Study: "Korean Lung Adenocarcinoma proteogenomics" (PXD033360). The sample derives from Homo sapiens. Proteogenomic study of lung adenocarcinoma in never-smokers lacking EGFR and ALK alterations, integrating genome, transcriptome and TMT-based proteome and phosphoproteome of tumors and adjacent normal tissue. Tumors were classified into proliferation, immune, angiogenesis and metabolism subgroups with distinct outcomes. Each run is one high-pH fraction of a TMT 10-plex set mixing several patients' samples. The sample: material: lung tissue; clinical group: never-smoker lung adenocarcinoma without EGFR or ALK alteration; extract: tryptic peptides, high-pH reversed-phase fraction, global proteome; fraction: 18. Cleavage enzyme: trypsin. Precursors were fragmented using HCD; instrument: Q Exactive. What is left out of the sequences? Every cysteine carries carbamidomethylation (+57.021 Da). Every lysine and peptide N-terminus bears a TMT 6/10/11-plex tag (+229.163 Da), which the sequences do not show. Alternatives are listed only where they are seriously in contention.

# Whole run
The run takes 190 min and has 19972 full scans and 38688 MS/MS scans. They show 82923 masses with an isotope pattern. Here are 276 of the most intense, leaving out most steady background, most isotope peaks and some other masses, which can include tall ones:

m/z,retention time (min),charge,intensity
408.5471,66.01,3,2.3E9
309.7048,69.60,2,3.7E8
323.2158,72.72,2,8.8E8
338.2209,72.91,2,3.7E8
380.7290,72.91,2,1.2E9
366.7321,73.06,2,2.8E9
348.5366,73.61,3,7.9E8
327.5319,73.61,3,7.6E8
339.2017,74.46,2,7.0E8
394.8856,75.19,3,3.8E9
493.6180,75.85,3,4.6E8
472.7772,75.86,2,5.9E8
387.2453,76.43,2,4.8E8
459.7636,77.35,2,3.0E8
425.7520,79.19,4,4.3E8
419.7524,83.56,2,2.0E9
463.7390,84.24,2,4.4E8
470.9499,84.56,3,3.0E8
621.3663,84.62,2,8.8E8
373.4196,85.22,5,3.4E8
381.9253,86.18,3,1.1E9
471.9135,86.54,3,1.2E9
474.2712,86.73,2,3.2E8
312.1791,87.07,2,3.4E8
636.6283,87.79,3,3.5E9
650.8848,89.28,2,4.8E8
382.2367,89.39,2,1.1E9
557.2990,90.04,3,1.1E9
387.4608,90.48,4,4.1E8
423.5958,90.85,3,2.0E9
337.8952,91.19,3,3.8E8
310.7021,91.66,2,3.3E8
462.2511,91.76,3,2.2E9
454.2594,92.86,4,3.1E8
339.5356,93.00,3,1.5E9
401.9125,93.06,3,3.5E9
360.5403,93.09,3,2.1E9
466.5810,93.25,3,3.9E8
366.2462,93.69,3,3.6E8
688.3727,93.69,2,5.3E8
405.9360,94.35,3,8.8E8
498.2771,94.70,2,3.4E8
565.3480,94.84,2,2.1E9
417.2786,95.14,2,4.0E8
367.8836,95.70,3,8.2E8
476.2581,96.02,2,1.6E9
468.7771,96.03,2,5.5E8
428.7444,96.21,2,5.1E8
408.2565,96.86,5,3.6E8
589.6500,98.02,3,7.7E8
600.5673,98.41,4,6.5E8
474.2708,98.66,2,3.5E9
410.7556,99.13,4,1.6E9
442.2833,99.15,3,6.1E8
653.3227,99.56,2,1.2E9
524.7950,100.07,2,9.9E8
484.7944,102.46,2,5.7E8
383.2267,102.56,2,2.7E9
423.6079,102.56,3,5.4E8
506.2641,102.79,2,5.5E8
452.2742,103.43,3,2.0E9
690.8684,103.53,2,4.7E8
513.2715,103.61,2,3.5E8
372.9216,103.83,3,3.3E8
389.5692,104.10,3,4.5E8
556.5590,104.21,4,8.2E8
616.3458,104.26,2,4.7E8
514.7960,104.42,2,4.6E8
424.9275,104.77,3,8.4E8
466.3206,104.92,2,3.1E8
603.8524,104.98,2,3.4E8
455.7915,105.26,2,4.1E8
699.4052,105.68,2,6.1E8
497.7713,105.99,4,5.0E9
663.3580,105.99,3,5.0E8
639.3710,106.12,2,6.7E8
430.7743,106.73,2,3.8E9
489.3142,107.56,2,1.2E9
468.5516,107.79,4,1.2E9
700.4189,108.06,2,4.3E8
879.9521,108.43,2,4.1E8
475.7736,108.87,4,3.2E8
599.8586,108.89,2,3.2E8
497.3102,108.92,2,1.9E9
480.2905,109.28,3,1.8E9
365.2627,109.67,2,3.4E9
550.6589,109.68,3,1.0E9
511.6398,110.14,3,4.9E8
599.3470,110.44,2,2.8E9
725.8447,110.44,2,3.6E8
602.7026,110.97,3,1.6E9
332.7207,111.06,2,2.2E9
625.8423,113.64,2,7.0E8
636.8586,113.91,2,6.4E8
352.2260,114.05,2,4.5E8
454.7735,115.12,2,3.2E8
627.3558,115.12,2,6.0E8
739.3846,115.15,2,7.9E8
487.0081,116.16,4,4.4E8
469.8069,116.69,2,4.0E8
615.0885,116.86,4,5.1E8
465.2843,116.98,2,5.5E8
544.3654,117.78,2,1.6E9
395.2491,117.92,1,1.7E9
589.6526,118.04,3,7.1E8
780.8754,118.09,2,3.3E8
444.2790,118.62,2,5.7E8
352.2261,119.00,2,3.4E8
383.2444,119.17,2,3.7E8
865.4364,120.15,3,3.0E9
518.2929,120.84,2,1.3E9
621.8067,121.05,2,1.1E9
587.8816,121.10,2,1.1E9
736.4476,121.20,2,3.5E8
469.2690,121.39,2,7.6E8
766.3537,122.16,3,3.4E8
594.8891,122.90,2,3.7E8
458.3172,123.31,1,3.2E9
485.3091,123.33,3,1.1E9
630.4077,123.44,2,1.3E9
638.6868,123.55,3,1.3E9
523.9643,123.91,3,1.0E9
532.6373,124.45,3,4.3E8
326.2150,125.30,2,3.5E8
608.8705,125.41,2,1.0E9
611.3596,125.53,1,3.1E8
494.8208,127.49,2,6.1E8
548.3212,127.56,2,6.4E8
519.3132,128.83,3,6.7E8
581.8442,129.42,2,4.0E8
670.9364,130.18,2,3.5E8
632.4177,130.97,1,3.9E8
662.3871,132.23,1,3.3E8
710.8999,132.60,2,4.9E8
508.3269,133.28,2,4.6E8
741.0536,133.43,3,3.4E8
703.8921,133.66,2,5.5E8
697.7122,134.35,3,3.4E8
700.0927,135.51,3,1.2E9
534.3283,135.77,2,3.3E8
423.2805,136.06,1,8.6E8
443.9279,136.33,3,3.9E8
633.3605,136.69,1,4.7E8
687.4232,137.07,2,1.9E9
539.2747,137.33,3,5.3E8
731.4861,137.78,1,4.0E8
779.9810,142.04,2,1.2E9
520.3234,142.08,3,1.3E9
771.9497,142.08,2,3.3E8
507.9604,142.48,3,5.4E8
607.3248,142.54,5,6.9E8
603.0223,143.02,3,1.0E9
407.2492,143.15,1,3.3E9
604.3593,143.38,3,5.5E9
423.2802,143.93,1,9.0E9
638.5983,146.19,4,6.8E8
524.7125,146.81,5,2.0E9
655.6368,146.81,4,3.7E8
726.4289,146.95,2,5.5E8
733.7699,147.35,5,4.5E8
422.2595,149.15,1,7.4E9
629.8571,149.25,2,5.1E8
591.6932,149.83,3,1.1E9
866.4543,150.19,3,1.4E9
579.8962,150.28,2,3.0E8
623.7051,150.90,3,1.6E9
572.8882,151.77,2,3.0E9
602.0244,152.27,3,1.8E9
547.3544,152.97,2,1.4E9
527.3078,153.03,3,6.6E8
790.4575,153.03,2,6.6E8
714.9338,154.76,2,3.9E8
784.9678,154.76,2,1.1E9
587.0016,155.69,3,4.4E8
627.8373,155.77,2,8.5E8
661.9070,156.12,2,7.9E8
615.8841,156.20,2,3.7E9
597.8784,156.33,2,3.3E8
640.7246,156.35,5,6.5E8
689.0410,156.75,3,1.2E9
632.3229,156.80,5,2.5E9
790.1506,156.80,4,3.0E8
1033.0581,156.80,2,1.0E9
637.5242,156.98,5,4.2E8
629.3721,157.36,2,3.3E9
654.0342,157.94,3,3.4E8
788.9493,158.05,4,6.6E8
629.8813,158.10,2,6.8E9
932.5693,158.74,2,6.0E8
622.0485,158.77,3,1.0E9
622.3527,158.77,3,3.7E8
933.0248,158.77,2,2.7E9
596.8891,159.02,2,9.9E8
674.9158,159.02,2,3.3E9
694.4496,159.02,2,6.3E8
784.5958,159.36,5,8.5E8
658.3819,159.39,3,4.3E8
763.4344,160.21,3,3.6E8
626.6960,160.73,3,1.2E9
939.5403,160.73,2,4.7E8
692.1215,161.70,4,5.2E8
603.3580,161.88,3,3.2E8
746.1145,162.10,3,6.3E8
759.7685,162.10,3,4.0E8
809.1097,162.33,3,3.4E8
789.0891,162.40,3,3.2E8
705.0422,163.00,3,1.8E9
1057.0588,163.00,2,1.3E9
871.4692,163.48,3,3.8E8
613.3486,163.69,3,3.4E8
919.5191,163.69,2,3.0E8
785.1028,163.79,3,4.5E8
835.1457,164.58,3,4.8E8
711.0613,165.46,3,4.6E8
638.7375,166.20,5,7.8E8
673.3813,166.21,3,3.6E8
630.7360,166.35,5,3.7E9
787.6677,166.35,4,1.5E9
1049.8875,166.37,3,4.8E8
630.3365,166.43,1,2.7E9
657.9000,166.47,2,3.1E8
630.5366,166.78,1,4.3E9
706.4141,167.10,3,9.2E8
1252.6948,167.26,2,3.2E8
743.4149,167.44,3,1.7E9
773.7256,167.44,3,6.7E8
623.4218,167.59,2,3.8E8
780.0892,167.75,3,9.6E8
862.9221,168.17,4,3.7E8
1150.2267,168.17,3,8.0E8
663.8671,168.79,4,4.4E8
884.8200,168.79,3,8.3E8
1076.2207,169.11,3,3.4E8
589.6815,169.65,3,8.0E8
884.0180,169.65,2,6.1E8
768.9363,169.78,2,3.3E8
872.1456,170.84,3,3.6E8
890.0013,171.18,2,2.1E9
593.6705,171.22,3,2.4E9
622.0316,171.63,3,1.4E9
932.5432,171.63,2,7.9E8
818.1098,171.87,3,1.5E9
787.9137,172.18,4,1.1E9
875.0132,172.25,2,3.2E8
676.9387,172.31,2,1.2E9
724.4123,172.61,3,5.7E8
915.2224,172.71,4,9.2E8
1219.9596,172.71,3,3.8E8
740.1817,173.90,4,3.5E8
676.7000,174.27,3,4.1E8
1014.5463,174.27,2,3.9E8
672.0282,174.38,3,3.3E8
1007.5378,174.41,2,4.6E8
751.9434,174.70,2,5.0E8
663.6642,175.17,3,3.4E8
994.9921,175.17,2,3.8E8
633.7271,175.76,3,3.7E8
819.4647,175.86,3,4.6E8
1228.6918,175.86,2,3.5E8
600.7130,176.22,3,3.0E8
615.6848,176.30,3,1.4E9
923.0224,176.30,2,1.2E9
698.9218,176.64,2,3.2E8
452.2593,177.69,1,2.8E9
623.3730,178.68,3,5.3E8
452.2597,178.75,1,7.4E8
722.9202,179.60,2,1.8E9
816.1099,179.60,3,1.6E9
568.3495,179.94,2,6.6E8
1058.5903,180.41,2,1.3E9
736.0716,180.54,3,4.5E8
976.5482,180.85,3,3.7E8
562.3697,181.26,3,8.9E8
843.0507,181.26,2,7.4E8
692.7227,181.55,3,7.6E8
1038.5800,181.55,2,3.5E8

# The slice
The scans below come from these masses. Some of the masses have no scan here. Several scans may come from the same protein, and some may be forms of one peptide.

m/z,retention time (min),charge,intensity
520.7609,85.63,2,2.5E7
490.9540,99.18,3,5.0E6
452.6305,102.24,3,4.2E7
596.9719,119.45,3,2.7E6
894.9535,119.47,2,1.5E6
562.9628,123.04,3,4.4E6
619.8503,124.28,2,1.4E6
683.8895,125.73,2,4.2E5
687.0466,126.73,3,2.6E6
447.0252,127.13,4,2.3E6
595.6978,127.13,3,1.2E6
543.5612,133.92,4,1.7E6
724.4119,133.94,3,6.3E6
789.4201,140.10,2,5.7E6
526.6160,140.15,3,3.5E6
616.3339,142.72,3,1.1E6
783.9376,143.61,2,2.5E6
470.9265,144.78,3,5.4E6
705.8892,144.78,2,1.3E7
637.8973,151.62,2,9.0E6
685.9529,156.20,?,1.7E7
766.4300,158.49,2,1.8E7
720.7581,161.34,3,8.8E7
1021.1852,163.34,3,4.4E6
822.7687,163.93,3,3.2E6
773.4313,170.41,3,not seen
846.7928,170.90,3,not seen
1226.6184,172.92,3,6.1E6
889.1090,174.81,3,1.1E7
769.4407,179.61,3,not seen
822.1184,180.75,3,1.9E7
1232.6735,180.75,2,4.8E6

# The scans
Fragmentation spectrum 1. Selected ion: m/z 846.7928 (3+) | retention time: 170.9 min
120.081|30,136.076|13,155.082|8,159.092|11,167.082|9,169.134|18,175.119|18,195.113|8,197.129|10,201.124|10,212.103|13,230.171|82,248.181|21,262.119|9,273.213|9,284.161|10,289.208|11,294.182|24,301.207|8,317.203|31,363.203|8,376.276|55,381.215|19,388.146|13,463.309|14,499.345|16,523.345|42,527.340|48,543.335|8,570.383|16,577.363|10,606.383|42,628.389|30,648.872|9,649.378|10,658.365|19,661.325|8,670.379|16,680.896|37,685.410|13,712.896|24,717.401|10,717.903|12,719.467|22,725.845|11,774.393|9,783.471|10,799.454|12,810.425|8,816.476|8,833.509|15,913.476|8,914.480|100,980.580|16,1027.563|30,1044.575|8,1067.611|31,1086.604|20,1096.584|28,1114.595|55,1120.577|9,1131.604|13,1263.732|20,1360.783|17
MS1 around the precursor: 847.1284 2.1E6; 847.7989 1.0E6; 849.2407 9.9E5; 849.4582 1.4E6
Peaks accounted for: y1 +K 376.276 | y2 +F 523.345 | y3 +M(ox) 670.379 | y4 +L 783.471 | y6 +FN 1044.575 | y7 +S 1131.604 | y10++ +PPV 712.896 | b1 +S 317.203 | b3 +PI 527.340 | b4 +T 628.389 | b5 +G 685.410 | b6 +N 799.454 | b7 +D 914.480 | b8 +L 1027.563 | b9 +S 1114.595 | y3-CH4SO 606.383 | y4-CH4SO 719.467 | y5-CH4SO 833.509 | y6-CH4SO 980.580 | y7-CH4SO 1067.611 | y9-CH4SO 1263.732 | y10-CH4SO 1360.783 | y10-CH4SO++ 680.896 | b9-H2O 1096.584 | a1 289.208 | a3 499.345 | a9 1086.604 | int. PV-CO 169.134 | int. PP 195.113 | int. PV 197.129 | int. LS 201.124 | int. FN 262.119 | int. PVS 284.161 | int. PPV 294.182 | int. SPPV 381.215 | int. TGND 388.146 | Imm-F 120.081 | tag ion 230.171
Proposed peptides:
#1 SPITGNDLSPPVSFNLM(ox)FK, probability 0.99
From: Glycine--tRNA ligase (GARS1, P41250)

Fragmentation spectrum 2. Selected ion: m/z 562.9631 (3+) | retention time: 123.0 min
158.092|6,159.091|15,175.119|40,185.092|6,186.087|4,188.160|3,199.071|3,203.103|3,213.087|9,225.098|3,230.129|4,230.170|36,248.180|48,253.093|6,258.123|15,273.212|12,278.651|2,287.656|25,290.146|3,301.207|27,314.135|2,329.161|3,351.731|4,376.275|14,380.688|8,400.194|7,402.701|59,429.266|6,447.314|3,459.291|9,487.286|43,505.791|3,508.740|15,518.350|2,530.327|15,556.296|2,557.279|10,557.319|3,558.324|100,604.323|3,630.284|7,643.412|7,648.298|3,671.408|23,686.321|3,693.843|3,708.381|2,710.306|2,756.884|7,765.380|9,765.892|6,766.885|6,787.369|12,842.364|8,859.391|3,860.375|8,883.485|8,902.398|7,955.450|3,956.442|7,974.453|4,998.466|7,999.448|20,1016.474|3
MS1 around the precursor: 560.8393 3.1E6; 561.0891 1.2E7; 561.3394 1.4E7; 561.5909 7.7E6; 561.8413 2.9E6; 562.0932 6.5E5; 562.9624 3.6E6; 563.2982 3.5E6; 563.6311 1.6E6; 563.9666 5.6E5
Peaks accounted for: y1 +R 175.119 | y2 +D 290.146 | y4++ +QR 287.656 | y6++ +TE 402.701 | y8 +PD 1016.474 | y8++ 508.740 | y11++ +WAI 693.843 | b1 +A 301.207 | b2 +W 487.286 | b3 +A 558.324 | b4 +I 671.408 | b6 +PD 883.485 | b11++ 756.884 | y1-NH3 158.092 | y4-H2O 556.296 | y4-H2O++ 278.651 | y5-NH3 686.321 | y6-NH3 787.369 | y7-NH3 902.398 | y8-H2O 998.466 | y8-NH3 999.448 | a1 273.212 | a2 459.291 | a3 530.327 | a4 643.412 | int. PD-CO 185.092 | int. PD 213.087 | int. WA-CO 230.129 | int. WA 258.123 | int. PDT 314.135 | int. QRD 400.194 | Imm-W 159.091 | tag ion 230.170
Proposed peptides:
#1 AWAIPDTEQRDR, probability 0.99
From: Exocyst complex component 7 (EXOC7, Q9UPT5)

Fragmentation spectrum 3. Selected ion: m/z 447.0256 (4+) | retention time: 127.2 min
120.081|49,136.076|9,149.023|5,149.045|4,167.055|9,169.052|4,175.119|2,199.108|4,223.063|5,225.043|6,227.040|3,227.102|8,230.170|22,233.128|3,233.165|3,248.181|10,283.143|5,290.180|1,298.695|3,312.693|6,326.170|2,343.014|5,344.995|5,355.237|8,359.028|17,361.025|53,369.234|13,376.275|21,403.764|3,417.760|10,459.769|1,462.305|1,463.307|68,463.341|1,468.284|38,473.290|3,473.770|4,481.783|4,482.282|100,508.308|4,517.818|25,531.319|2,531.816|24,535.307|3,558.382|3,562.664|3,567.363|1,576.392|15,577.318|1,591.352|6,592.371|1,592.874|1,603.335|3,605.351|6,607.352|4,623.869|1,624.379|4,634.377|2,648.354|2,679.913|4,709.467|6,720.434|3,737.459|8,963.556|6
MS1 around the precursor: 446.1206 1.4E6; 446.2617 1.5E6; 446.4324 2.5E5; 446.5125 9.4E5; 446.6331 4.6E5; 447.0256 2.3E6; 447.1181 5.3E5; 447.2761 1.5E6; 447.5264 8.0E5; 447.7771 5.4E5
Peaks accounted for: y1 +K 376.275 | y2 +S 463.307 | y3 +L 576.392 | b3 +RTH 624.379 | b3++ 312.693 | b4 +L 737.459 | b4++ 369.234 | b5++ +P 417.760 | b6 +E 963.556 | b6++ 482.282 | b7++ +V 531.816 | b8++ +F 605.351 | y3-H2O 558.382 | b3-NH3 607.352 | b4-NH3 720.434 | b6-NH3++ 473.770 | a4 709.467 | int. PE-CO 199.108 | int. PE 227.102 | int. PEV 326.170 | Imm-F 120.081 | tag ion 230.170
Proposed peptides:
#1 RTHLPEVFLSK, probability 0.99
From: Vitamin D-binding protein (GC, P02774)

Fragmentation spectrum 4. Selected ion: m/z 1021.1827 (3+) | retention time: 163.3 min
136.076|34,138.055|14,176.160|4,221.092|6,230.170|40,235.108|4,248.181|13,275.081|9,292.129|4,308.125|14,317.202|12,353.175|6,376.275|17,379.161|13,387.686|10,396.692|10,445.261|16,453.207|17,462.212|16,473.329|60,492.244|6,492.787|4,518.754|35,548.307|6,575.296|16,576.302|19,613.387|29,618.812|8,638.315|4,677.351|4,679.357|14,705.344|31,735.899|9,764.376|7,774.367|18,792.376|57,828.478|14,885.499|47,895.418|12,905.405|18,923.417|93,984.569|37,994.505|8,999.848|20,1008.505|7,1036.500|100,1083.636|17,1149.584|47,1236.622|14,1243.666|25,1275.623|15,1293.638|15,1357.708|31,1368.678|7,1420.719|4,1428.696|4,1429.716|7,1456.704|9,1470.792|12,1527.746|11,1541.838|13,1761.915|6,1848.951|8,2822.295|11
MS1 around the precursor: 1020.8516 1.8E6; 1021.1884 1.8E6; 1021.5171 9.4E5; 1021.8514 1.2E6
Peaks accounted for: y1 +K 376.275 | y2 +P 473.329 | b1 +S 317.202 | b2 +Q 445.261 | b3 +M 576.302 | b4 +E 705.344 | b5 +S 792.376 | b6 +M 923.417 | b7 +L 1036.500 | b8 +I 1149.584 | b9 +S 1236.622 | b10 +G 1293.638 | b11 +Y 1456.704 | b12 +A 1527.746 | y4-CH4SO 613.387 | y6-CH4SO 828.478 | y7-CH4SO 885.499 | y8-CH4SO 984.569 | y9-CH4SO 1083.636 | y10-CH4SO 1243.666 | y11-CH4SO 1357.708 | y12-CH4SO 1470.792 | y13-CH4SO 1541.838 | y15-CH4SO 1761.915 | y16-CH4SO 1848.951 | b5-H2O 774.367 | b6-H2O 905.405 | b10-H2O 1275.623 | a3 548.307 | a4 677.351 | a5 764.376 | a6 895.418 | a7 1008.505 | prec-CH4SO+++ 999.848 | int. GY 221.092 | int. YA 235.108 | int. NC 275.081 | int. GYA 292.129 | int. SGY 308.125 | int. SGYA 379.161 | Imm-Y 136.076 | tag ion 230.170
Proposed peptides:
#1 SQMESMLISGYALNCVVGSQGM(ox)PK, probability 0.99
From: T-complex protein 1 subunit alpha (TCP1, P17987)

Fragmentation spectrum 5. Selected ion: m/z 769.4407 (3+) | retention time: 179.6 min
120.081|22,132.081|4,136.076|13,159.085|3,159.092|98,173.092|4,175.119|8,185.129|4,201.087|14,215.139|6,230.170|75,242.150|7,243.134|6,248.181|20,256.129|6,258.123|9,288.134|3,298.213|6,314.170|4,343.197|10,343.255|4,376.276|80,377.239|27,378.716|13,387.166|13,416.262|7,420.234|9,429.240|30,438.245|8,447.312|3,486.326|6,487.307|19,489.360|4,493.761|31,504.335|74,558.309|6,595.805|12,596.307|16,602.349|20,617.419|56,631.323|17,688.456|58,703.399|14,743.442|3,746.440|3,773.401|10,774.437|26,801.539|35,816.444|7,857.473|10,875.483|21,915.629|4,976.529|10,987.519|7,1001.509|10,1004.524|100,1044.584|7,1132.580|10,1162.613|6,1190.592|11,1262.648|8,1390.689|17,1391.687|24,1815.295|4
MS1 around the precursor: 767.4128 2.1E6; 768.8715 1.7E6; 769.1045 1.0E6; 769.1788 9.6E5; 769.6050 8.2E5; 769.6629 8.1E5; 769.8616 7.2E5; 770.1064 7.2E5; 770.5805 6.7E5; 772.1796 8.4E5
Peaks accounted for: y1 +K 376.276 | y2 +Q 504.335 | y3 +L 617.419 | y4 +A 688.456 | y5 +L 801.539 | b1 +F 377.239 | b3 +PQ 602.349 | b4 +T 703.399 | b5 +A 774.437 | b6 +T 875.483 | b7 +E 1004.524 | b10 +WAE 1390.689 | y2-H2O 486.326 | y2-NH3 487.307 | b6-H2O 857.473 | a5 746.440 | a7 976.529 | int. TA 173.092 | int. LA 185.129 | int. AE 201.087 | int. EI-CO 215.139 | int. LQ 242.150 | int. EI 243.134 | int. WA 258.123 | int. ILA 298.213 | int. AEI 314.170 | int. EWA 387.166 | Imm-F 120.081 | Imm-W 159.092 | tag ion 230.170 | b10 isotope 1391.687
Proposed peptides:
#1 FPQTATEWAEILALQK as its M+2 isotope, probability 0.99
From: Protein Aster-A (GRAMD1A, Q96CP6)

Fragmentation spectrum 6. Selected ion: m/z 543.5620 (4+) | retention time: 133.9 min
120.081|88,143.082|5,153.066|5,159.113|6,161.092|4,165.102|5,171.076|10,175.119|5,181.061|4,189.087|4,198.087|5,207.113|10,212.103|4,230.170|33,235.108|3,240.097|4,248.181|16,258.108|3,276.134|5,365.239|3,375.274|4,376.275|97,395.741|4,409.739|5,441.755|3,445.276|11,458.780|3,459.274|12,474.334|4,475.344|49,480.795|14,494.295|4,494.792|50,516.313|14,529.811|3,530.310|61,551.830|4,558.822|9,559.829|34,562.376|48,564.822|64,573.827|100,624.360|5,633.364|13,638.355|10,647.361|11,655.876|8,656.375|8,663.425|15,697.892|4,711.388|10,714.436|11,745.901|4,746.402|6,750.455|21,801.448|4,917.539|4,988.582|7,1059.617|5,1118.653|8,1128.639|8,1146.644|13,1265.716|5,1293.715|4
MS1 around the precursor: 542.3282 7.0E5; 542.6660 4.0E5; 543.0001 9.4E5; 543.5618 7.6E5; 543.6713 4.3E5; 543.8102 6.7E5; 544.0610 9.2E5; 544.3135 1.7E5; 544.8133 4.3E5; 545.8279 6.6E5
Peaks accounted for: y1 +K 376.275 | y2 +V 475.344 | y3 +S 562.376 | y4 +T 663.425 | y5 +S 750.455 | y13++ 801.448 | b5++ 409.739 | b6 +V 917.539 | b6++ 459.274 | b7 +A 988.582 | b7++ 494.792 | b8 +A 1059.617 | b8++ 530.310 | b9 +S 1146.644 | b9++ 573.827 | b10 +F 1293.715 | b10++ 647.361 | b11++ +Q 711.388 | b9-H2O 1128.639 | b9-H2O++ 564.822 | b10-H2O++ 638.355 | b12-H2O++ 745.901 | a9 1118.653 | a10 1265.716 | int. AA 143.082 | int. ST-CO 161.092 | int. ST-H2O 171.076 | int. ST 189.087 | int. SF-CO 207.113 | int. SF 235.108 | int. FQ 276.134 | Imm-F 120.081 | tag ion 230.170 | b12-H2O++ isotope 746.402
Proposed peptides:
#1 SRPFTVAASFQSTSVK, probability 0.99
From: LIM domain and actin-binding protein 1 (LIMA1, Q9UHB6)

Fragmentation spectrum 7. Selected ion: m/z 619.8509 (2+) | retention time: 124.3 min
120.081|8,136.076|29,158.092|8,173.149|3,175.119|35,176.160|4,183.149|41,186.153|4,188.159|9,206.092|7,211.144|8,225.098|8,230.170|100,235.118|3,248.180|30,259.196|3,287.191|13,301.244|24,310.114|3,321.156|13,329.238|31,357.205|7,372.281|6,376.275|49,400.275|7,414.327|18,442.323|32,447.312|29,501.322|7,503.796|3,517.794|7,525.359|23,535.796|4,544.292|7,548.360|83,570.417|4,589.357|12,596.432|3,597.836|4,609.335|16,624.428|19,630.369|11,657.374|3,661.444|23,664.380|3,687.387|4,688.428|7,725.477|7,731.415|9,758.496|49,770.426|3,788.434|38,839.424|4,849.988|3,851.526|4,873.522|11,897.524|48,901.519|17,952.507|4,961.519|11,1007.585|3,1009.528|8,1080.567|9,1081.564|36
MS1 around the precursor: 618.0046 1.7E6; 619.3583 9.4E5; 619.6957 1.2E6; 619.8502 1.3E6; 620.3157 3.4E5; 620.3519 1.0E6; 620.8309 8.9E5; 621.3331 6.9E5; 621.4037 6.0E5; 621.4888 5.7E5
Peaks accounted for: y1 +R 175.119 | y5 609.335 | y7 +TE 839.424 | y8 +L 952.507 | b1 +G 287.191 | b2 +L 400.275 | b3 +T 501.322 | b4 +E 630.369 | b5 +T 731.415 | b6 +G 788.434 | b7 +L 901.519 | y1-NH3 158.092 | y2-NH3 321.156 | b6-H2O 770.426 | a1 259.196 | a2 372.281 | a7 873.522 | Imm-Y 136.076 | tag ion 230.170
Proposed peptides:
#1 GLTETGLYR, probability 0.99
From: Rac GTPase-activating protein 1 (RACGAP1, Q9H0H5)

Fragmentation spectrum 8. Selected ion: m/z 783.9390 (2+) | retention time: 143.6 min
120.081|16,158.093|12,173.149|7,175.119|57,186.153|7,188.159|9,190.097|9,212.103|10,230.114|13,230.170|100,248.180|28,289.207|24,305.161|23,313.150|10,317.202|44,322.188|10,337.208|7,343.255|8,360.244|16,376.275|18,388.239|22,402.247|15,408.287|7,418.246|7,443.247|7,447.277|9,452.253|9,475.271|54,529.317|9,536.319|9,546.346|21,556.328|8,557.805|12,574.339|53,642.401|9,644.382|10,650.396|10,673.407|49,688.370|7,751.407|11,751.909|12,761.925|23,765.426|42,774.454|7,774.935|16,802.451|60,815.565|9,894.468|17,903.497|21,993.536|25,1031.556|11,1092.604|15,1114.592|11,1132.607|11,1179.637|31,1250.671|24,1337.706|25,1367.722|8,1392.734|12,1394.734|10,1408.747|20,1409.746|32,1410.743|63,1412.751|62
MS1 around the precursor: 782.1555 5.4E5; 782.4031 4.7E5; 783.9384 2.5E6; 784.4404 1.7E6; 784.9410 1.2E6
Peaks accounted for: y1 +R 175.119 | y2 +F 322.188 | y4 +TL 536.319 | y6 +TQ 765.426 | y7 +E 894.468 | y8 +V 993.536 | y9 +V 1092.604 | y10 +S 1179.637 | y11 +A 1250.671 | b1 +S 317.202 | b2 +A 388.239 | b3 +S 475.271 | b4 +V 574.339 | b5 +V 673.407 | b6 +E 802.451 | b7 +T 903.497 | b8 +Q 1031.556 | b9 +T 1132.607 | y1-NH3 158.093 | y2-NH3 305.161 | y3-NH3 418.246 | b4-H2O 556.328 | b9-H2O 1114.592 | a1 289.207 | a2 360.244 | a3 447.277 | a4 546.346 | a6 774.454 | prec-H2O++ 774.935 | int. TQ-H2O 212.103 | int. TQ 230.114 | Imm-F 120.081 | tag ion 230.170
Proposed peptides:
#1 SASVVETQTLFR, probability 0.99
From: Protein Aster-A (GRAMD1A, Q96CP6)

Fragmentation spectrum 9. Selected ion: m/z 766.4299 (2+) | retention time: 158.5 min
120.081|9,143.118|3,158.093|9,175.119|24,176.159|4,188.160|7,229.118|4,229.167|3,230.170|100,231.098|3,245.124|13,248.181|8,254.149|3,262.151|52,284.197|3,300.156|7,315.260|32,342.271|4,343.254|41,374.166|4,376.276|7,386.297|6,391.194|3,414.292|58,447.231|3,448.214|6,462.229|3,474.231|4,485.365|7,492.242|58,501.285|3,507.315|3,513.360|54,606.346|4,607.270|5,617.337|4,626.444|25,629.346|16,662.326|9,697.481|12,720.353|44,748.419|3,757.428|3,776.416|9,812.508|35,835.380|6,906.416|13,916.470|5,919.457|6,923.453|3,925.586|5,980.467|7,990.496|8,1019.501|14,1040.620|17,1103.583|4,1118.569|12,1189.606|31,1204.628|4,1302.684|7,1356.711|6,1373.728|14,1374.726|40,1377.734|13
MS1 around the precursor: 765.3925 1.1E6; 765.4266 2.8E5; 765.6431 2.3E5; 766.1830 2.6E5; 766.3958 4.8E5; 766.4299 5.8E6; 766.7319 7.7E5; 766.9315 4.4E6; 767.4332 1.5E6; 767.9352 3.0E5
Peaks accounted for: y1 +R 175.119 | y2 +S 262.151 | y3 +E 391.194 | y4 +T 492.242 | y5 +D 607.270 | y6 +L 720.353 | y7 +D 835.380 | y8 +A 906.416 | y9 +I 1019.501 | y10 +V 1118.569 | y11 +A 1189.606 | b1 +I 343.254 | b2 +A 414.292 | b3 +V 513.360 | b4 +I 626.444 | b5 +A 697.481 | b6 +D 812.508 | b7 +L 925.586 | b8 +D 1040.620 | y1-NH3 158.093 | y2-NH3 245.124 | y3-NH3 374.166 | y4-H2O 474.231 | a1 315.260 | a2 386.297 | a3 485.365 | prec-H2O++ 757.428 | int. DL 229.118 | int. TE 231.098 | int. AVI 284.197 | int. IAD 300.156 | tag ion 230.170
Proposed peptides:
#1 IAVIADLDTESR, probability 0.99
From: Soluble calcium-activated nucleotidase 1 (CANT1, Q8WVQ1)

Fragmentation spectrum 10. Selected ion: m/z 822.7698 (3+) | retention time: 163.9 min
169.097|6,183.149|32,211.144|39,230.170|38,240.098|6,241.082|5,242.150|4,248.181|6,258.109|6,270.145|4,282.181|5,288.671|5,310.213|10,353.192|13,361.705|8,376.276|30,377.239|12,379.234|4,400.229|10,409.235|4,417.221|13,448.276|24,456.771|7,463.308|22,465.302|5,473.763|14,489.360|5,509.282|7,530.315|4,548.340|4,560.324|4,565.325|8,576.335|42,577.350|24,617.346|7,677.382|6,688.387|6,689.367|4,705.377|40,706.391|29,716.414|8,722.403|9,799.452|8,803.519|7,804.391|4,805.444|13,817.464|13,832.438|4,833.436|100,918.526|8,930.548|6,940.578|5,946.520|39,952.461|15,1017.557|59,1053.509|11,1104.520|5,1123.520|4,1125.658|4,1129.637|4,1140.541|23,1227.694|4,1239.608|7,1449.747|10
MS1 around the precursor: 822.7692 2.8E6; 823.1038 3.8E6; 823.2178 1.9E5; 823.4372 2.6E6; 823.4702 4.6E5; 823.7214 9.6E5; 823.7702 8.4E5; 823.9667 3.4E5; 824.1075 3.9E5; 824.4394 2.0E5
Peaks accounted for: y1 +K 376.276 | y2 +S 463.308 | y3 +N 577.350 | y4 +E 706.391 | y6 +MD 952.461 | y7 +T 1053.509 | y8 +S 1140.541 | y9 +V 1239.608 | y11 +PL 1449.747 | b1 +F 377.239 | b2 +A 448.276 | b3 +Q 576.335 | b4 +E 705.377 | b5 +Q 833.436 | b6 +I 946.520 | b7 +A 1017.557 | b9 +PL 1227.694 | y3-NH3 560.324 | y4-H2O 688.387 | y4-NH3 689.367 | y5-NH3 804.391 | y8-NH3 1123.520 | a3 548.340 | a4 677.382 | a5 805.444 | a6 918.526 | int. AP 169.097 | int. PL-CO 183.149 | int. PL 211.144 | int. QE-H2O 240.098 | int. QI 242.150 | int. QE 258.109 | int. IAP 282.181 | int. PLV 310.213 | tag ion 230.170
Proposed peptides:
#1 FAQEQIAPLVSTMDENSK, probability 0.99
From: Short/branched chain specific acyl-CoA dehydrogenase, mitochondrial (ACADSB, P45954)

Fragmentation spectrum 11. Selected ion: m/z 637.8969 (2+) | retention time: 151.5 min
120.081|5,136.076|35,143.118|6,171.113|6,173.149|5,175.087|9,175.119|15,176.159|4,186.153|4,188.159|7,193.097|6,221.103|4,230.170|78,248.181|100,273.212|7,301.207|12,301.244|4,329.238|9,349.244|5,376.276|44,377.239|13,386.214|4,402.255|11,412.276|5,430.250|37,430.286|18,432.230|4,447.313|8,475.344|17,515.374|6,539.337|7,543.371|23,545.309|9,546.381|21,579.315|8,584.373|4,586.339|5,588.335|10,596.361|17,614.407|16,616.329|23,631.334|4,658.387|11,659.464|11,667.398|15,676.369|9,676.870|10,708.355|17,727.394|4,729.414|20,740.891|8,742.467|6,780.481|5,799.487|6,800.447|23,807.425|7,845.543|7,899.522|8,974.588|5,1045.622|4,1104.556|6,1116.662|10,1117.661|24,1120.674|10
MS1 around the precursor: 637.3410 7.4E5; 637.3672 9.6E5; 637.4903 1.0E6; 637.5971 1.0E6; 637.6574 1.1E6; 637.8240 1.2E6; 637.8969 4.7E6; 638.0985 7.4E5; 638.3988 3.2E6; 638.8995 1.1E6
Peaks accounted for: y1 +K 376.276 | y2 +V 475.344 | y3 +A 546.381 | y4 +L 659.464 | y5 +W 845.543 | y6 +E 974.588 | b1 +A 301.207 | b2 +E 430.250 | b3 +W 616.329 | b4 +L 729.414 | b5 +A 800.447 | b6 +V 899.522 | a1 273.212 | a2 402.255 | a3 588.335 | tag ion 230.170
Proposed peptides:
#1 AEWLAVK, probability 0.99
From: Soluble calcium-activated nucleotidase 1 (CANT1, Q8WVQ1)

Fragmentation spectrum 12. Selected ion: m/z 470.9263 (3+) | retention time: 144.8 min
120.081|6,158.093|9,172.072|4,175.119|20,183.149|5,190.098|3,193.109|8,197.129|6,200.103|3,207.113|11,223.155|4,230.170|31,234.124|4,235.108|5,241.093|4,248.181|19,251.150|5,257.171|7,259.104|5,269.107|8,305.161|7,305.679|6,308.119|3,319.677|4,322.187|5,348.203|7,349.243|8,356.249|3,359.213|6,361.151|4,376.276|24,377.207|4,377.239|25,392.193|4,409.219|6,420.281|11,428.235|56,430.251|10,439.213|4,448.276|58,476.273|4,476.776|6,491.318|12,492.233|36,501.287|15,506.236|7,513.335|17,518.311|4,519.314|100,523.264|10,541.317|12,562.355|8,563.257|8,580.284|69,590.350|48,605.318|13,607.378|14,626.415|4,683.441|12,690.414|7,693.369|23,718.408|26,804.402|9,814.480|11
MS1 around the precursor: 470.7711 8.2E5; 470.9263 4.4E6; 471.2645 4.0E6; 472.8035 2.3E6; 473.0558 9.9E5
Peaks accounted for: y1 +R 175.119 | y2 +F 322.187 | y3 +S 409.219 | y4 +N 523.264 | y5 +G 580.284 | y6 +I 693.369 | b1 +F 377.239 | b2 +A 448.276 | b3 +A 519.314 | b4 +A 590.350 | b5 +Q 718.408 | y1-NH3 158.093 | y2-NH3 305.161 | y3-NH3 392.193 | y4-NH3 506.236 | y5-NH3 563.257 | y7-NH3 804.402 | a1 349.243 | a2 420.281 | a3 491.318 | a4 562.355 | a5 690.414 | int. GN 172.072 | int. AQ 200.103 | int. SF-CO 207.113 | int. SF 235.108 | int. GNS-H2O 241.093 | int. GNS 259.104 | Imm-F 120.081 | tag ion 230.170
Proposed peptides:
#1 FAAAQIGNSFR, probability 0.99
From: Glycine--tRNA ligase (GARS1, P41250)

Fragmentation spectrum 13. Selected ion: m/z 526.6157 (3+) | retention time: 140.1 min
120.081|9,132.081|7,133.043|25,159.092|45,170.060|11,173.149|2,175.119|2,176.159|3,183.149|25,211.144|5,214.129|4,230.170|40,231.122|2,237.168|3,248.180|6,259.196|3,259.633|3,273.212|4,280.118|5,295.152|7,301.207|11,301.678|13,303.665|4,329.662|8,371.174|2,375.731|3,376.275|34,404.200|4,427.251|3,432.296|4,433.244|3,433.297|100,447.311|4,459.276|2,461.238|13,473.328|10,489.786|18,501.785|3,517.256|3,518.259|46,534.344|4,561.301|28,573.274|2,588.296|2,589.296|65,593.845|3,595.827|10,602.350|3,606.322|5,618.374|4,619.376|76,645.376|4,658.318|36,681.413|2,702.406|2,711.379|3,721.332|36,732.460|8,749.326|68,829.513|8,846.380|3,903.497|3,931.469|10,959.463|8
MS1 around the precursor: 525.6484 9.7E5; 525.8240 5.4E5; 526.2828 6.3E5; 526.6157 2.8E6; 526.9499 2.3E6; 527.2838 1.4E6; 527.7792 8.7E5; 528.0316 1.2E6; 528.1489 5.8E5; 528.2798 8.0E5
Peaks accounted for: y1 +K 376.275 | y2 +G 433.297 | y3 +W 619.376 | y4 +L 732.460 | y5 +P 829.513 | b1 +A 301.207 | b2 +C 461.238 | b3 +G 518.259 | b4 +A 589.296 | b5 +C 749.326 | b6 +P 846.380 | b7 +L 959.463 | y3-NH3 602.350 | y3-NH3++ 301.678 | a1 273.212 | a2 433.244 | a4 561.301 | a5 721.332 | a7 931.469 | int. PL-CO 183.149 | int. PL 211.144 | int. CPL 371.174 | Imm-C(cam) 133.043 | Imm-W 159.092 | tag ion 230.170
Proposed peptides:
#1 ACGACPLWGK, probability 0.99
From: Complement component C7 (C7, P10643)

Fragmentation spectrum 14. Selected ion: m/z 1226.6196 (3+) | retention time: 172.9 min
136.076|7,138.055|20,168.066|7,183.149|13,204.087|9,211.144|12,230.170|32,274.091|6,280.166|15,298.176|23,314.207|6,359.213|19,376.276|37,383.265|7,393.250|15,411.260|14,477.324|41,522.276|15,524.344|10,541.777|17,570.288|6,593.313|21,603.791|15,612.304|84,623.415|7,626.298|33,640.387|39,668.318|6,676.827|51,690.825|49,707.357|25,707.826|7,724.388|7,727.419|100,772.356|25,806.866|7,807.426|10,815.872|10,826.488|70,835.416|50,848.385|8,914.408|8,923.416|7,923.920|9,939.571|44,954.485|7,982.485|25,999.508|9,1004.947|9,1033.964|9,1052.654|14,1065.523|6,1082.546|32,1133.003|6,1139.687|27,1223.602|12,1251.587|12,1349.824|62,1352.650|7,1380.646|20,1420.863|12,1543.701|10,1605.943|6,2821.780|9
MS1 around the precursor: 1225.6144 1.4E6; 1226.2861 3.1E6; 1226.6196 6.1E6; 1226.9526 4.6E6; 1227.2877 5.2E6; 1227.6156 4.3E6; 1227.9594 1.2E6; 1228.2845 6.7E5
Peaks accounted for: y1 +K 376.276 | y2 +T 477.324 | y3 +Y 640.387 | y4 +S 727.419 | y5 +V 826.488 | y6 +L 939.571 | y7 +L 1052.654 | y8 +S 1139.687 | y10 +PL 1349.824 | y11 +A 1420.863 | y13 +GQ 1605.943 | b1 +E 359.213 | b2 +Y 522.276 | b3 +A 593.313 | b4 +N 707.357 | b5 +Q 835.416 | b6 +F 982.485 | b7-CH4SO 1065.523 | b9-CH4SO 1380.646 | b10-CH4SO 1543.701 | a5 807.426 | a6 954.485 | int. PL-CO 183.149 | int. PL 211.144 | int. PLS-H2O 280.166 | int. PLS 298.176 | int. LSL 314.207 | int. PLSL 411.260 | int. PLSLL 524.344 | int. PLSLLV 623.415 | Imm-Y 136.076 | tag ion 230.170
Proposed peptides:
#1 EYANQFM(ox)WEYSTNYGQAPLSLLVSYTK, probability 0.90
From: Vitamin D-binding protein (GC, P02774)

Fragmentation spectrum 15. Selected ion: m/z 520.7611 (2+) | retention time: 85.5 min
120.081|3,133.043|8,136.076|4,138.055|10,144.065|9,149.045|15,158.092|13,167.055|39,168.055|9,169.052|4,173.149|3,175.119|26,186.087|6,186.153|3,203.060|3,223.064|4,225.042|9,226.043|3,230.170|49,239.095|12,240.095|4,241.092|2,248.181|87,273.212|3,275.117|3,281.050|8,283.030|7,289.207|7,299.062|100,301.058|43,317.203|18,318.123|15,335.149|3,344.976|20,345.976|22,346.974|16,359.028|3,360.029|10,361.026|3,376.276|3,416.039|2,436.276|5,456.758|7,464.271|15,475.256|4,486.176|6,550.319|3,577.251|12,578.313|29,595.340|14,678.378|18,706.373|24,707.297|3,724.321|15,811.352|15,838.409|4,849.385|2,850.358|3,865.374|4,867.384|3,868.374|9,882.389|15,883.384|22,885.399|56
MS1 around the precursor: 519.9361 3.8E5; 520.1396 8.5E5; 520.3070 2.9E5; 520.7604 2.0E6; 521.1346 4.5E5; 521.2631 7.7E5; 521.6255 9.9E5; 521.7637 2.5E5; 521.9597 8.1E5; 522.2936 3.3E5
Peaks accounted for: y1 +R 175.119 | y2 +C 335.149 | y5 +GGQ 577.251 | y6 +F 724.321 | b1 +S 317.203 | b2 +F 464.271 | b4 +GG 578.313 | b5 +Q 706.373 | y1-NH3 158.092 | y2-NH3 318.123 | y6-NH3 707.297 | b6-NH3 849.385 | a1 289.207 | a2 436.276 | a4 550.319 | a5 678.378 | Imm-F 120.081 | Imm-C(cam) 133.043 | tag ion 230.170
Proposed peptides:
#1 SFGGQCR, probability 0.95
From: Complement component C7 (C7, P10643)

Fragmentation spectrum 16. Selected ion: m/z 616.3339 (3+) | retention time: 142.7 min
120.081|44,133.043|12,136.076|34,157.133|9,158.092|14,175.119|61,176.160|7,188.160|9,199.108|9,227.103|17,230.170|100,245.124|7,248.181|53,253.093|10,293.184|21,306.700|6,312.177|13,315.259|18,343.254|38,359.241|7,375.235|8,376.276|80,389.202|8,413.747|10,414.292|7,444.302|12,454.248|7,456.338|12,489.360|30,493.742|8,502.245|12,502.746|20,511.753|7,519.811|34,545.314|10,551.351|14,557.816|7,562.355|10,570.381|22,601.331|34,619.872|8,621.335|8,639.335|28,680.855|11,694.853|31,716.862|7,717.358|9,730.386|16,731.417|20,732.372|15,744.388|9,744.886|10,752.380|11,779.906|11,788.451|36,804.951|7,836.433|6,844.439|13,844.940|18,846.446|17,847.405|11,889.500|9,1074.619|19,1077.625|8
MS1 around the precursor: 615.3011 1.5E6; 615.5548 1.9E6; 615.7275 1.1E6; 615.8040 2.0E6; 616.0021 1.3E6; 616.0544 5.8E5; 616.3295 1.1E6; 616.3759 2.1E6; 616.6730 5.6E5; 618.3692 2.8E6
Peaks accounted for: y1 +R 175.119 | y3 +AI 359.241 | y7 847.405 | y12++ 752.380 | b1 +L 343.254 | b2 +L 456.338 | b3 +N 570.381 | b7++ 557.816 | b9++ +CN 694.853 | b10++ +V 744.388 | b11++ +A 779.906 | y1-NH3 158.092 | y8-NH3++ 493.742 | a1 315.259 | Imm-C(cam) 133.043 | tag ion 230.170 | b10++ isotope 744.886
Proposed peptides:
#1 LLNCLRDCNVAIR as its M+1 isotope, probability 0.90
From: WASH complex subunit 5 (WASHC5, Q12768)

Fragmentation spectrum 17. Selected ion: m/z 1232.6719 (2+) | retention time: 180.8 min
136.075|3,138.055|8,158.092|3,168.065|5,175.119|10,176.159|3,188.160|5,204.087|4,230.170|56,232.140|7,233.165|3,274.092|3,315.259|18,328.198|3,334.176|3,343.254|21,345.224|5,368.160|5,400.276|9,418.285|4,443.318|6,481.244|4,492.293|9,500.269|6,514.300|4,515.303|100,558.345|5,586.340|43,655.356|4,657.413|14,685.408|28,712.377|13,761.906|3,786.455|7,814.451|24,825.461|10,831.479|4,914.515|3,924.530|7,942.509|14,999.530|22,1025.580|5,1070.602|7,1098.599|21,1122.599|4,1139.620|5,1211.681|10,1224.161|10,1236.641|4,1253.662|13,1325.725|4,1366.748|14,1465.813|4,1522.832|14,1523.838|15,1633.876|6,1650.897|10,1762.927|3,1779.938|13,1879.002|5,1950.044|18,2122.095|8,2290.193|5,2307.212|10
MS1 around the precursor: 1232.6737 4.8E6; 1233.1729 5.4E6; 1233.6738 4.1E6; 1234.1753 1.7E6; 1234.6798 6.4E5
Peaks accounted for: y1 +R 175.119 | y2 +G 232.140 | y3 +I 345.224 | y4 +F 492.293 | y5 +Y 655.356 | y6 +G 712.377 | y7 +L 825.461 | y8 +V 924.530 | y9 +T 1025.580 | y10 +N 1139.620 | y11 +N 1253.662 | y12 +I 1366.748 | y13 +V 1465.813 | y14 +G 1522.832 | y15 +Q 1650.897 | y16 +E 1779.938 | y17 +V 1879.002 | y18 +A 1950.044 | y20 +GD 2122.095 | b1 +L 343.254 | b2 +G 400.276 | b3 +D 515.303 | b4 +A 586.340 | b5 +V 685.408 | b6 +E 814.451 | b7 +Q 942.509 | b8 +G 999.530 | b9 +V 1098.599 | b10 +I 1211.681 | b11 +N 1325.725 | y1-NH3 158.092 | y3-NH3 328.198 | y10-NH3 1122.599 | y11-NH3 1236.641 | y15-NH3 1633.876 | y16-NH3 1762.927 | a1 315.259 | a4 558.345 | a5 657.413 | a6 786.455 | a7 914.515 | a9 1070.602 | prec-NH3++ 1224.161 | int. LGY 334.176 | int. GYF 368.160 | int. LGYF 481.244 | Imm-Y 136.075 | tag ion 230.170 | y14 isotope 1523.838
Proposed peptides:
#1 LGDAVEQGVINNTVLGYFIGR, probability 0.99
From: Glycine--tRNA ligase (GARS1, P41250)

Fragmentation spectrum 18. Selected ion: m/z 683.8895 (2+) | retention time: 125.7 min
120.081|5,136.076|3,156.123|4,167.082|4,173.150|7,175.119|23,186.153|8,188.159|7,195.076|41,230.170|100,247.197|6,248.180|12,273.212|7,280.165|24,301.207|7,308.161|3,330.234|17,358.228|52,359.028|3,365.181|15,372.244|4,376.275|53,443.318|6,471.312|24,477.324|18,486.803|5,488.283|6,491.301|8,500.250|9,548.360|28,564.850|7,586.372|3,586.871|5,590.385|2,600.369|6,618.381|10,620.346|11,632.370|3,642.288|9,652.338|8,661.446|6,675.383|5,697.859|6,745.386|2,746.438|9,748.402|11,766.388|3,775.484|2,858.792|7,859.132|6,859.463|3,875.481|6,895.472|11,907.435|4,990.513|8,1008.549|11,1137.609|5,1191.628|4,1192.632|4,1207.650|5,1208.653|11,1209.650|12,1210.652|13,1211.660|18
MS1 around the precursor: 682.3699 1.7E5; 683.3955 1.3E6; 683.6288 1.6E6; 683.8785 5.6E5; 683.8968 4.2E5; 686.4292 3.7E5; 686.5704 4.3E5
Peaks accounted for: y1 +K 376.275 | y2 +D 491.301 | y3 +E 620.346 | y4 +Q 748.402 | y5 +F 895.472 | y6 +I 1008.549 | b1 +Q 358.228 | b2 +I 471.312 | b3 +F 618.381 | b4 +Q 746.438 | b5 +E 875.481 | b6 +D 990.513 | b3-H2O 600.369 | a1 330.234 | a2 443.318 | a3 590.385 | Imm-F 120.081 | tag ion 230.170
Proposed peptides:
#1 QIFQEDK as its M+1 isotope, probability 0.90
From: FH1/FH2 domain-containing protein 1 (FHOD1, Q9Y613)

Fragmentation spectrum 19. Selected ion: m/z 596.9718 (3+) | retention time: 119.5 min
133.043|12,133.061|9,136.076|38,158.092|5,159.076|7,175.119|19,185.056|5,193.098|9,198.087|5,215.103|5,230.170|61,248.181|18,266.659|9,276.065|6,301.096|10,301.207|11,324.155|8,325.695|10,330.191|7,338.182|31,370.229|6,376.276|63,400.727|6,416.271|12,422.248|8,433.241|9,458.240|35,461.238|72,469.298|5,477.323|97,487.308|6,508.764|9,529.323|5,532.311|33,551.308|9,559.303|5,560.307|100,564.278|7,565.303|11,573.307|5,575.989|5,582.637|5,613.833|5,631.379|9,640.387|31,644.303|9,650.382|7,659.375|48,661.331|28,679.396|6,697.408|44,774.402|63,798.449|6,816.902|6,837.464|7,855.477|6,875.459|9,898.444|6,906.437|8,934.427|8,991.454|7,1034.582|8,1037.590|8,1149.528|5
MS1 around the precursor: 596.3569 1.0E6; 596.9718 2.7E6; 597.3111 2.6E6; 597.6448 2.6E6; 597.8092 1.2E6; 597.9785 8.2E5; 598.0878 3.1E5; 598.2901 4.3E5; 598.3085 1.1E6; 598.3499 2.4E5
Peaks accounted for: y1 +K 376.276 | y2 +T 477.323 | y3 +Y 640.387 | y4 +G 697.408 | y5 +T 798.449 | y6 +G 855.477 | b1 +A 301.207 | b2 +C 461.238 | b3 +V 560.307 | b4 +V 659.375 | b5 +D 774.402 | b6 +C 934.427 | b7 +G 991.454 | b9 +TG 1149.528 | y4-H2O 679.396 | y6-H2O 837.464 | a2 433.241 | a3 532.311 | a4 631.379 | a6 906.437 | int. GT 159.076 | int. VD 215.103 | int. DC 276.065 | Imm-C(cam) 133.043 | Imm-Y 136.076 | tag ion 230.170
Proposed peptides:
#1 ACVVDCGTGYTK, probability 0.99
From: Actin-related protein 3 (ACTR3, P61158)

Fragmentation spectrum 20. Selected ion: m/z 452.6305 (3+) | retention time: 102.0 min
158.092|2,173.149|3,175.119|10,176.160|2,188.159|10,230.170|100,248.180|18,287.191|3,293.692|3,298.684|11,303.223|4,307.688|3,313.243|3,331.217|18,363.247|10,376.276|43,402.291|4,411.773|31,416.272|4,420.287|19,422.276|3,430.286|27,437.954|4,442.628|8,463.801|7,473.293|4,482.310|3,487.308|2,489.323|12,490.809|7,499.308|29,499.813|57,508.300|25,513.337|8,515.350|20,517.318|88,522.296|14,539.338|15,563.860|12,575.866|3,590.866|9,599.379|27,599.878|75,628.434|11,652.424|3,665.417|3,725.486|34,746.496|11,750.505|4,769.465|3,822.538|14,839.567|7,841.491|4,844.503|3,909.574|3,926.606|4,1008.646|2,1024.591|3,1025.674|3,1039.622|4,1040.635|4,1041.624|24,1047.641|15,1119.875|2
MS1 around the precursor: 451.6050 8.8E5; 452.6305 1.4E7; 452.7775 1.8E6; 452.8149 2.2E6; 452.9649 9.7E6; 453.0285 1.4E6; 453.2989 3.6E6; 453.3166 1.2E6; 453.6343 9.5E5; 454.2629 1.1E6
Peaks accounted for: y1 +K 376.276 | y5 839.567 | y5++ 420.287 | y6 +S 926.606 | y6++ 463.801 | y7 +V 1025.674 | y7++ 513.337 | b1 +T 331.217 | b2 +V 430.286 | b3 +S 517.318 | b7++ 490.809 | y2-NH3 515.350 | y3-NH3 628.434 | y4-NH3 725.486 | y4-NH3++ 363.247 | y5-NH3 822.538 | y5-NH3++ 411.773 | y6-NH3 909.574 | y7-NH3 1008.646 | b3-H2O 499.308 | a1 303.223 | a2 402.291 | a3 489.323 | tag ion 230.170
Proposed peptides:
#1 TVSPPIRK, probability 0.98
From: LIM domain and actin-binding protein 1 (LIMA1, Q9UHB6)

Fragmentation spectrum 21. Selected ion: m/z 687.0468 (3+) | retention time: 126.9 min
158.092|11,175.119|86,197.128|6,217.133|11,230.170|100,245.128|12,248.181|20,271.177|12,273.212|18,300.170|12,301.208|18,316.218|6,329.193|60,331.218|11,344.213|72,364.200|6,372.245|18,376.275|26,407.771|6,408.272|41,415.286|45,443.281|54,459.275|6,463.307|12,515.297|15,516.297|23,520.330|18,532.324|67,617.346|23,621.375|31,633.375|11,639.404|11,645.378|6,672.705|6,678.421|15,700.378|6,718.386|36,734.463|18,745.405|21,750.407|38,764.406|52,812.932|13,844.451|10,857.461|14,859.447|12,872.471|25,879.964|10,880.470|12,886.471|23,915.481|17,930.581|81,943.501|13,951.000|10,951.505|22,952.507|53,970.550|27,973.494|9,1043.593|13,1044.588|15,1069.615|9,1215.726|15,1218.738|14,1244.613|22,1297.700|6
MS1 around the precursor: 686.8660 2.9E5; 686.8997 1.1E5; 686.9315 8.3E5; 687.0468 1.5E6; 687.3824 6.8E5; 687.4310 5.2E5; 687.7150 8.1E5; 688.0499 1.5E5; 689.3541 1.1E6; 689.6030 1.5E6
Peaks accounted for: y1 +R 175.119 | y4 +PFI 532.324 | y6 +GE 718.386 | y15++ 844.451 | y16++ +A 879.964 | b1 +A 301.208 | b2 +A 372.245 | b3 +S 459.275 | b4 +G 516.297 | b5 +T 617.346 | b6 +Q 745.405 | b7 +N 859.447 | b8 +N 973.494 | b13++ 764.406 | b14++ +P 812.932 | b15++ +F 886.471 | y1-NH3 158.092 | y2-NH3 271.177 | y4-NH3 515.297 | y6-H2O 700.378 | y7-NH3 857.461 | y8-NH3 970.550 | y9-NH3 1069.615 | y11-NH3 1297.700 | a1 273.212 | tag ion 230.170 | y16++ isotope 880.470
Proposed peptides:
#1 AASGTQNNVLRGEPFIR, probability 0.99
From: Complement component C7 (C7, P10643)
Probable co-eluting peptide: NVPVITGSK/2 at m/z 686.93, with y1 376.275 | b2 443.281 | y2 463.307 | y3 520.330 | y4 621.375 | b4 639.404 | y5 734.463 | y7 930.581

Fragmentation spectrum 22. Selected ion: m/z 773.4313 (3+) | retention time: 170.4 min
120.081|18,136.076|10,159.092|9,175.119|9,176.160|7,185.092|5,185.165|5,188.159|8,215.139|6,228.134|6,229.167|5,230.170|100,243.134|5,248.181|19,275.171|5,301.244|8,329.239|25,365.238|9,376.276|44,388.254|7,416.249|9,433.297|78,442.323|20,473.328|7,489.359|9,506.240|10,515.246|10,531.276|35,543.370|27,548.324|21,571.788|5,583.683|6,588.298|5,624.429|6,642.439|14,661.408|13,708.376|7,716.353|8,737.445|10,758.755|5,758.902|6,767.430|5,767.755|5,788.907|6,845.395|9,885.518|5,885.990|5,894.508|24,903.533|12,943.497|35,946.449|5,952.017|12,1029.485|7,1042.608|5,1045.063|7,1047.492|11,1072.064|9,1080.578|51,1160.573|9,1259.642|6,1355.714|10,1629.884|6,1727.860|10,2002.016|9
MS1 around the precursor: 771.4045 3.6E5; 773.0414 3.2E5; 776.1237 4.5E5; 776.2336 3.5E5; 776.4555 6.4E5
Peaks accounted for: y1 +K 376.276 | y2 +G 433.297 | y3 +D 548.324 | y4 +I 661.408 | y6 +EL 903.533 | y11++ 737.445 | y14++ +GQE 894.508 | y15++ +D 952.017 | b1 +W 416.249 | b2 +D 531.276 | b3 +G 588.298 | b4 +Q 716.353 | b5 +E 845.395 | b6 +T 946.449 | b7 +T 1047.492 | b8 +L 1160.573 | b9 +V 1259.642 | b10++ +R 708.376 | b13++ +ELI 885.990 | b14++ +D 943.497 | y6-H2O 885.518 | y7-NH3 1042.608 | b7-H2O 1029.485 | a1 388.254 | prec-H2O+++ 767.430 | prec-NH3+++ 767.755 | int. TL 215.139 | int. EL 243.134 | Imm-W 159.092 | tag ion 230.170
Proposed peptides:
#1 WDGQETTLVRELIDGK, probability 0.99
From: Fatty acid-binding protein, heart (FABP3, P05413)

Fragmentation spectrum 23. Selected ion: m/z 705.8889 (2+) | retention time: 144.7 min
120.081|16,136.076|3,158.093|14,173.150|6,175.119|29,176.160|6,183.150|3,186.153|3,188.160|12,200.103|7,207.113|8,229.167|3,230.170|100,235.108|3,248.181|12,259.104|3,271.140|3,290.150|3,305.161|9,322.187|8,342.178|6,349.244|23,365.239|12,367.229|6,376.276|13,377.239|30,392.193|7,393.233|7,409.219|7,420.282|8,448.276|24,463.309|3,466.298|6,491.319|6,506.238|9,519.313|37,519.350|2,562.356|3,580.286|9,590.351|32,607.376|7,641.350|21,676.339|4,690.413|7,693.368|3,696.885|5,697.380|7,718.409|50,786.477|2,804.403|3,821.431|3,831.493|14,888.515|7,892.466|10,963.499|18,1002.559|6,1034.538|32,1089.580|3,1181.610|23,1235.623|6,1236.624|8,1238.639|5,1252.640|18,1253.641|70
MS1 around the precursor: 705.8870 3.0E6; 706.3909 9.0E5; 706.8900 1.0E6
The same neutral mass as scan 12, at another charge and at about the same time. The peaks in common include that scan's b3, b4, b5, y1, y2, y3, y5 and y6.
Peaks accounted for: y1 +R 175.119 | y2 +F 322.187 | y3 +S 409.219 | y5 +GN 580.286 | y6 +I 693.368 | y7 +Q 821.431 | y8 +A 892.466 | y9 +A 963.499 | y10 +A 1034.538 | b1 +F 377.239 | b2 +A 448.276 | b3 +A 519.313 | b4 +A 590.351 | b5 +Q 718.409 | b6 +I 831.493 | b7 +G 888.515 | b8 +N 1002.559 | b9 +S 1089.580 | y1-NH3 158.093 | y2-NH3 305.161 | y3-NH3 392.193 | y4-NH3 506.238 | y6-NH3 676.339 | y7-NH3 804.403 | a1 349.244 | a2 420.282 | a3 491.319 | a4 562.356 | a5 690.413 | prec-H2O++ 696.885 | prec-NH3++ 697.380 | int. AQ 200.103 | int. SF-CO 207.113 | int. SF 235.108 | int. GNS 259.104 | int. AAQ 271.140 | int. AAAQ 342.178 | Imm-F 120.081 | tag ion 230.170
Proposed peptides:
#1 FAAAQIGNSFR, probability 0.99
From: Glycine--tRNA ligase (GARS1, P41250)

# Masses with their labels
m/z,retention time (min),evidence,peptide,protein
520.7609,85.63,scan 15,SFGGQCR,C7
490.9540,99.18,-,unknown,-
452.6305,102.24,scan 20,TVSPPIRK,LIMA1
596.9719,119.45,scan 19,ACVVDCGTGYTK,ACTR3
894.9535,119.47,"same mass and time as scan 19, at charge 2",ACVVDCGTGYTK,ACTR3
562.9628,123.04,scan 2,AWAIPDTEQRDR,EXOC7
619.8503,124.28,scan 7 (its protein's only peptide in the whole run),GLTETGLYR,RACGAP1 (rests on one peptide)
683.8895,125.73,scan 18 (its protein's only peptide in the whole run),QIFQEDK as its M+1 isotope,FHOD1 (rests on one peptide)
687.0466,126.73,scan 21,AASGTQNNVLRGEPFIR,C7
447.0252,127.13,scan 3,RTHLPEVFLSK,GC
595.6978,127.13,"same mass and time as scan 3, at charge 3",RTHLPEVFLSK,GC
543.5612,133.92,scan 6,SRPFTVAASFQSTSVK,LIMA1
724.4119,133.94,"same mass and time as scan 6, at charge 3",SRPFTVAASFQSTSVK,LIMA1
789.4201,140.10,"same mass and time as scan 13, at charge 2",ACGACPLWGK,C7
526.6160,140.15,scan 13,ACGACPLWGK,C7
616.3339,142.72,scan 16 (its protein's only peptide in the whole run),LLNCLRDCNVAIR as its M+1 isotope,WASHC5 (rests on one peptide)
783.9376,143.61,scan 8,SASVVETQTLFR,GRAMD1A
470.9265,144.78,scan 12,FAAAQIGNSFR,GARS1
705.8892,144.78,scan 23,FAAAQIGNSFR,GARS1
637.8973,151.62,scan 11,AEWLAVK,CANT1
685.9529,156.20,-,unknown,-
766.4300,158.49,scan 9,IAVIADLDTESR,CANT1
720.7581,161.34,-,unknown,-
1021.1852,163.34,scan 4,SQMESMLISGYALNCVVGSQGM(ox)PK,TCP1
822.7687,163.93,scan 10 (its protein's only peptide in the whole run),FAQEQIAPLVSTMDENSK,ACADSB (rests on one peptide)
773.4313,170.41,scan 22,WDGQETTLVRELIDGK,FABP3
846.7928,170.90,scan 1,SPITGNDLSPPVSFNLM(ox)FK,GARS1
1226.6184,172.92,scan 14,EYANQFM(ox)WEYSTNYGQAPLSLLVSYTK,GC
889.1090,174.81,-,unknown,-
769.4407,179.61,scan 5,FPQTATEWAEILALQK as its M+2 isotope,GRAMD1A
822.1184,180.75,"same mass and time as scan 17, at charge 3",LGDAVEQGVINNTVLGYFIGR,GARS1
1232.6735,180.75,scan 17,LGDAVEQGVINNTVLGYFIGR,GARS1

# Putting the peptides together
- Scans 1, 12, 17 and 23: 3 peptides of Glycine--tRNA ligase (GARS1, P41250). These scans cover residues 265-283, 321-331 and 392-412 of its 739 residues.
- Scans 3 and 14: 2 peptides of Vitamin D-binding protein (GC, P02774). These scans cover residues 154-180 and 353-363 of its 474 residues.
- Scans 5 and 8: 2 peptides of Protein Aster-A (GRAMD1A, Q96CP6). These scans cover residues 437-448 and 656-671 of its 724 residues.
- Scans 6 and 20: 2 peptides of LIM domain and actin-binding protein 1 (LIMA1, Q9UHB6). These scans cover residues 588-603 and 607-614 of its 759 residues.
- Scans 9 and 11: 2 peptides of Soluble calcium-activated nucleotidase 1 (CANT1, Q8WVQ1). These scans cover residues 107-118 and 214-220 of its 401 residues.
- Scans 13, 15 and 21: 3 peptides of Complement component C7 (C7, P10643). These scans cover residues 160-166, 362-378 and 772-781 of its 843 residues.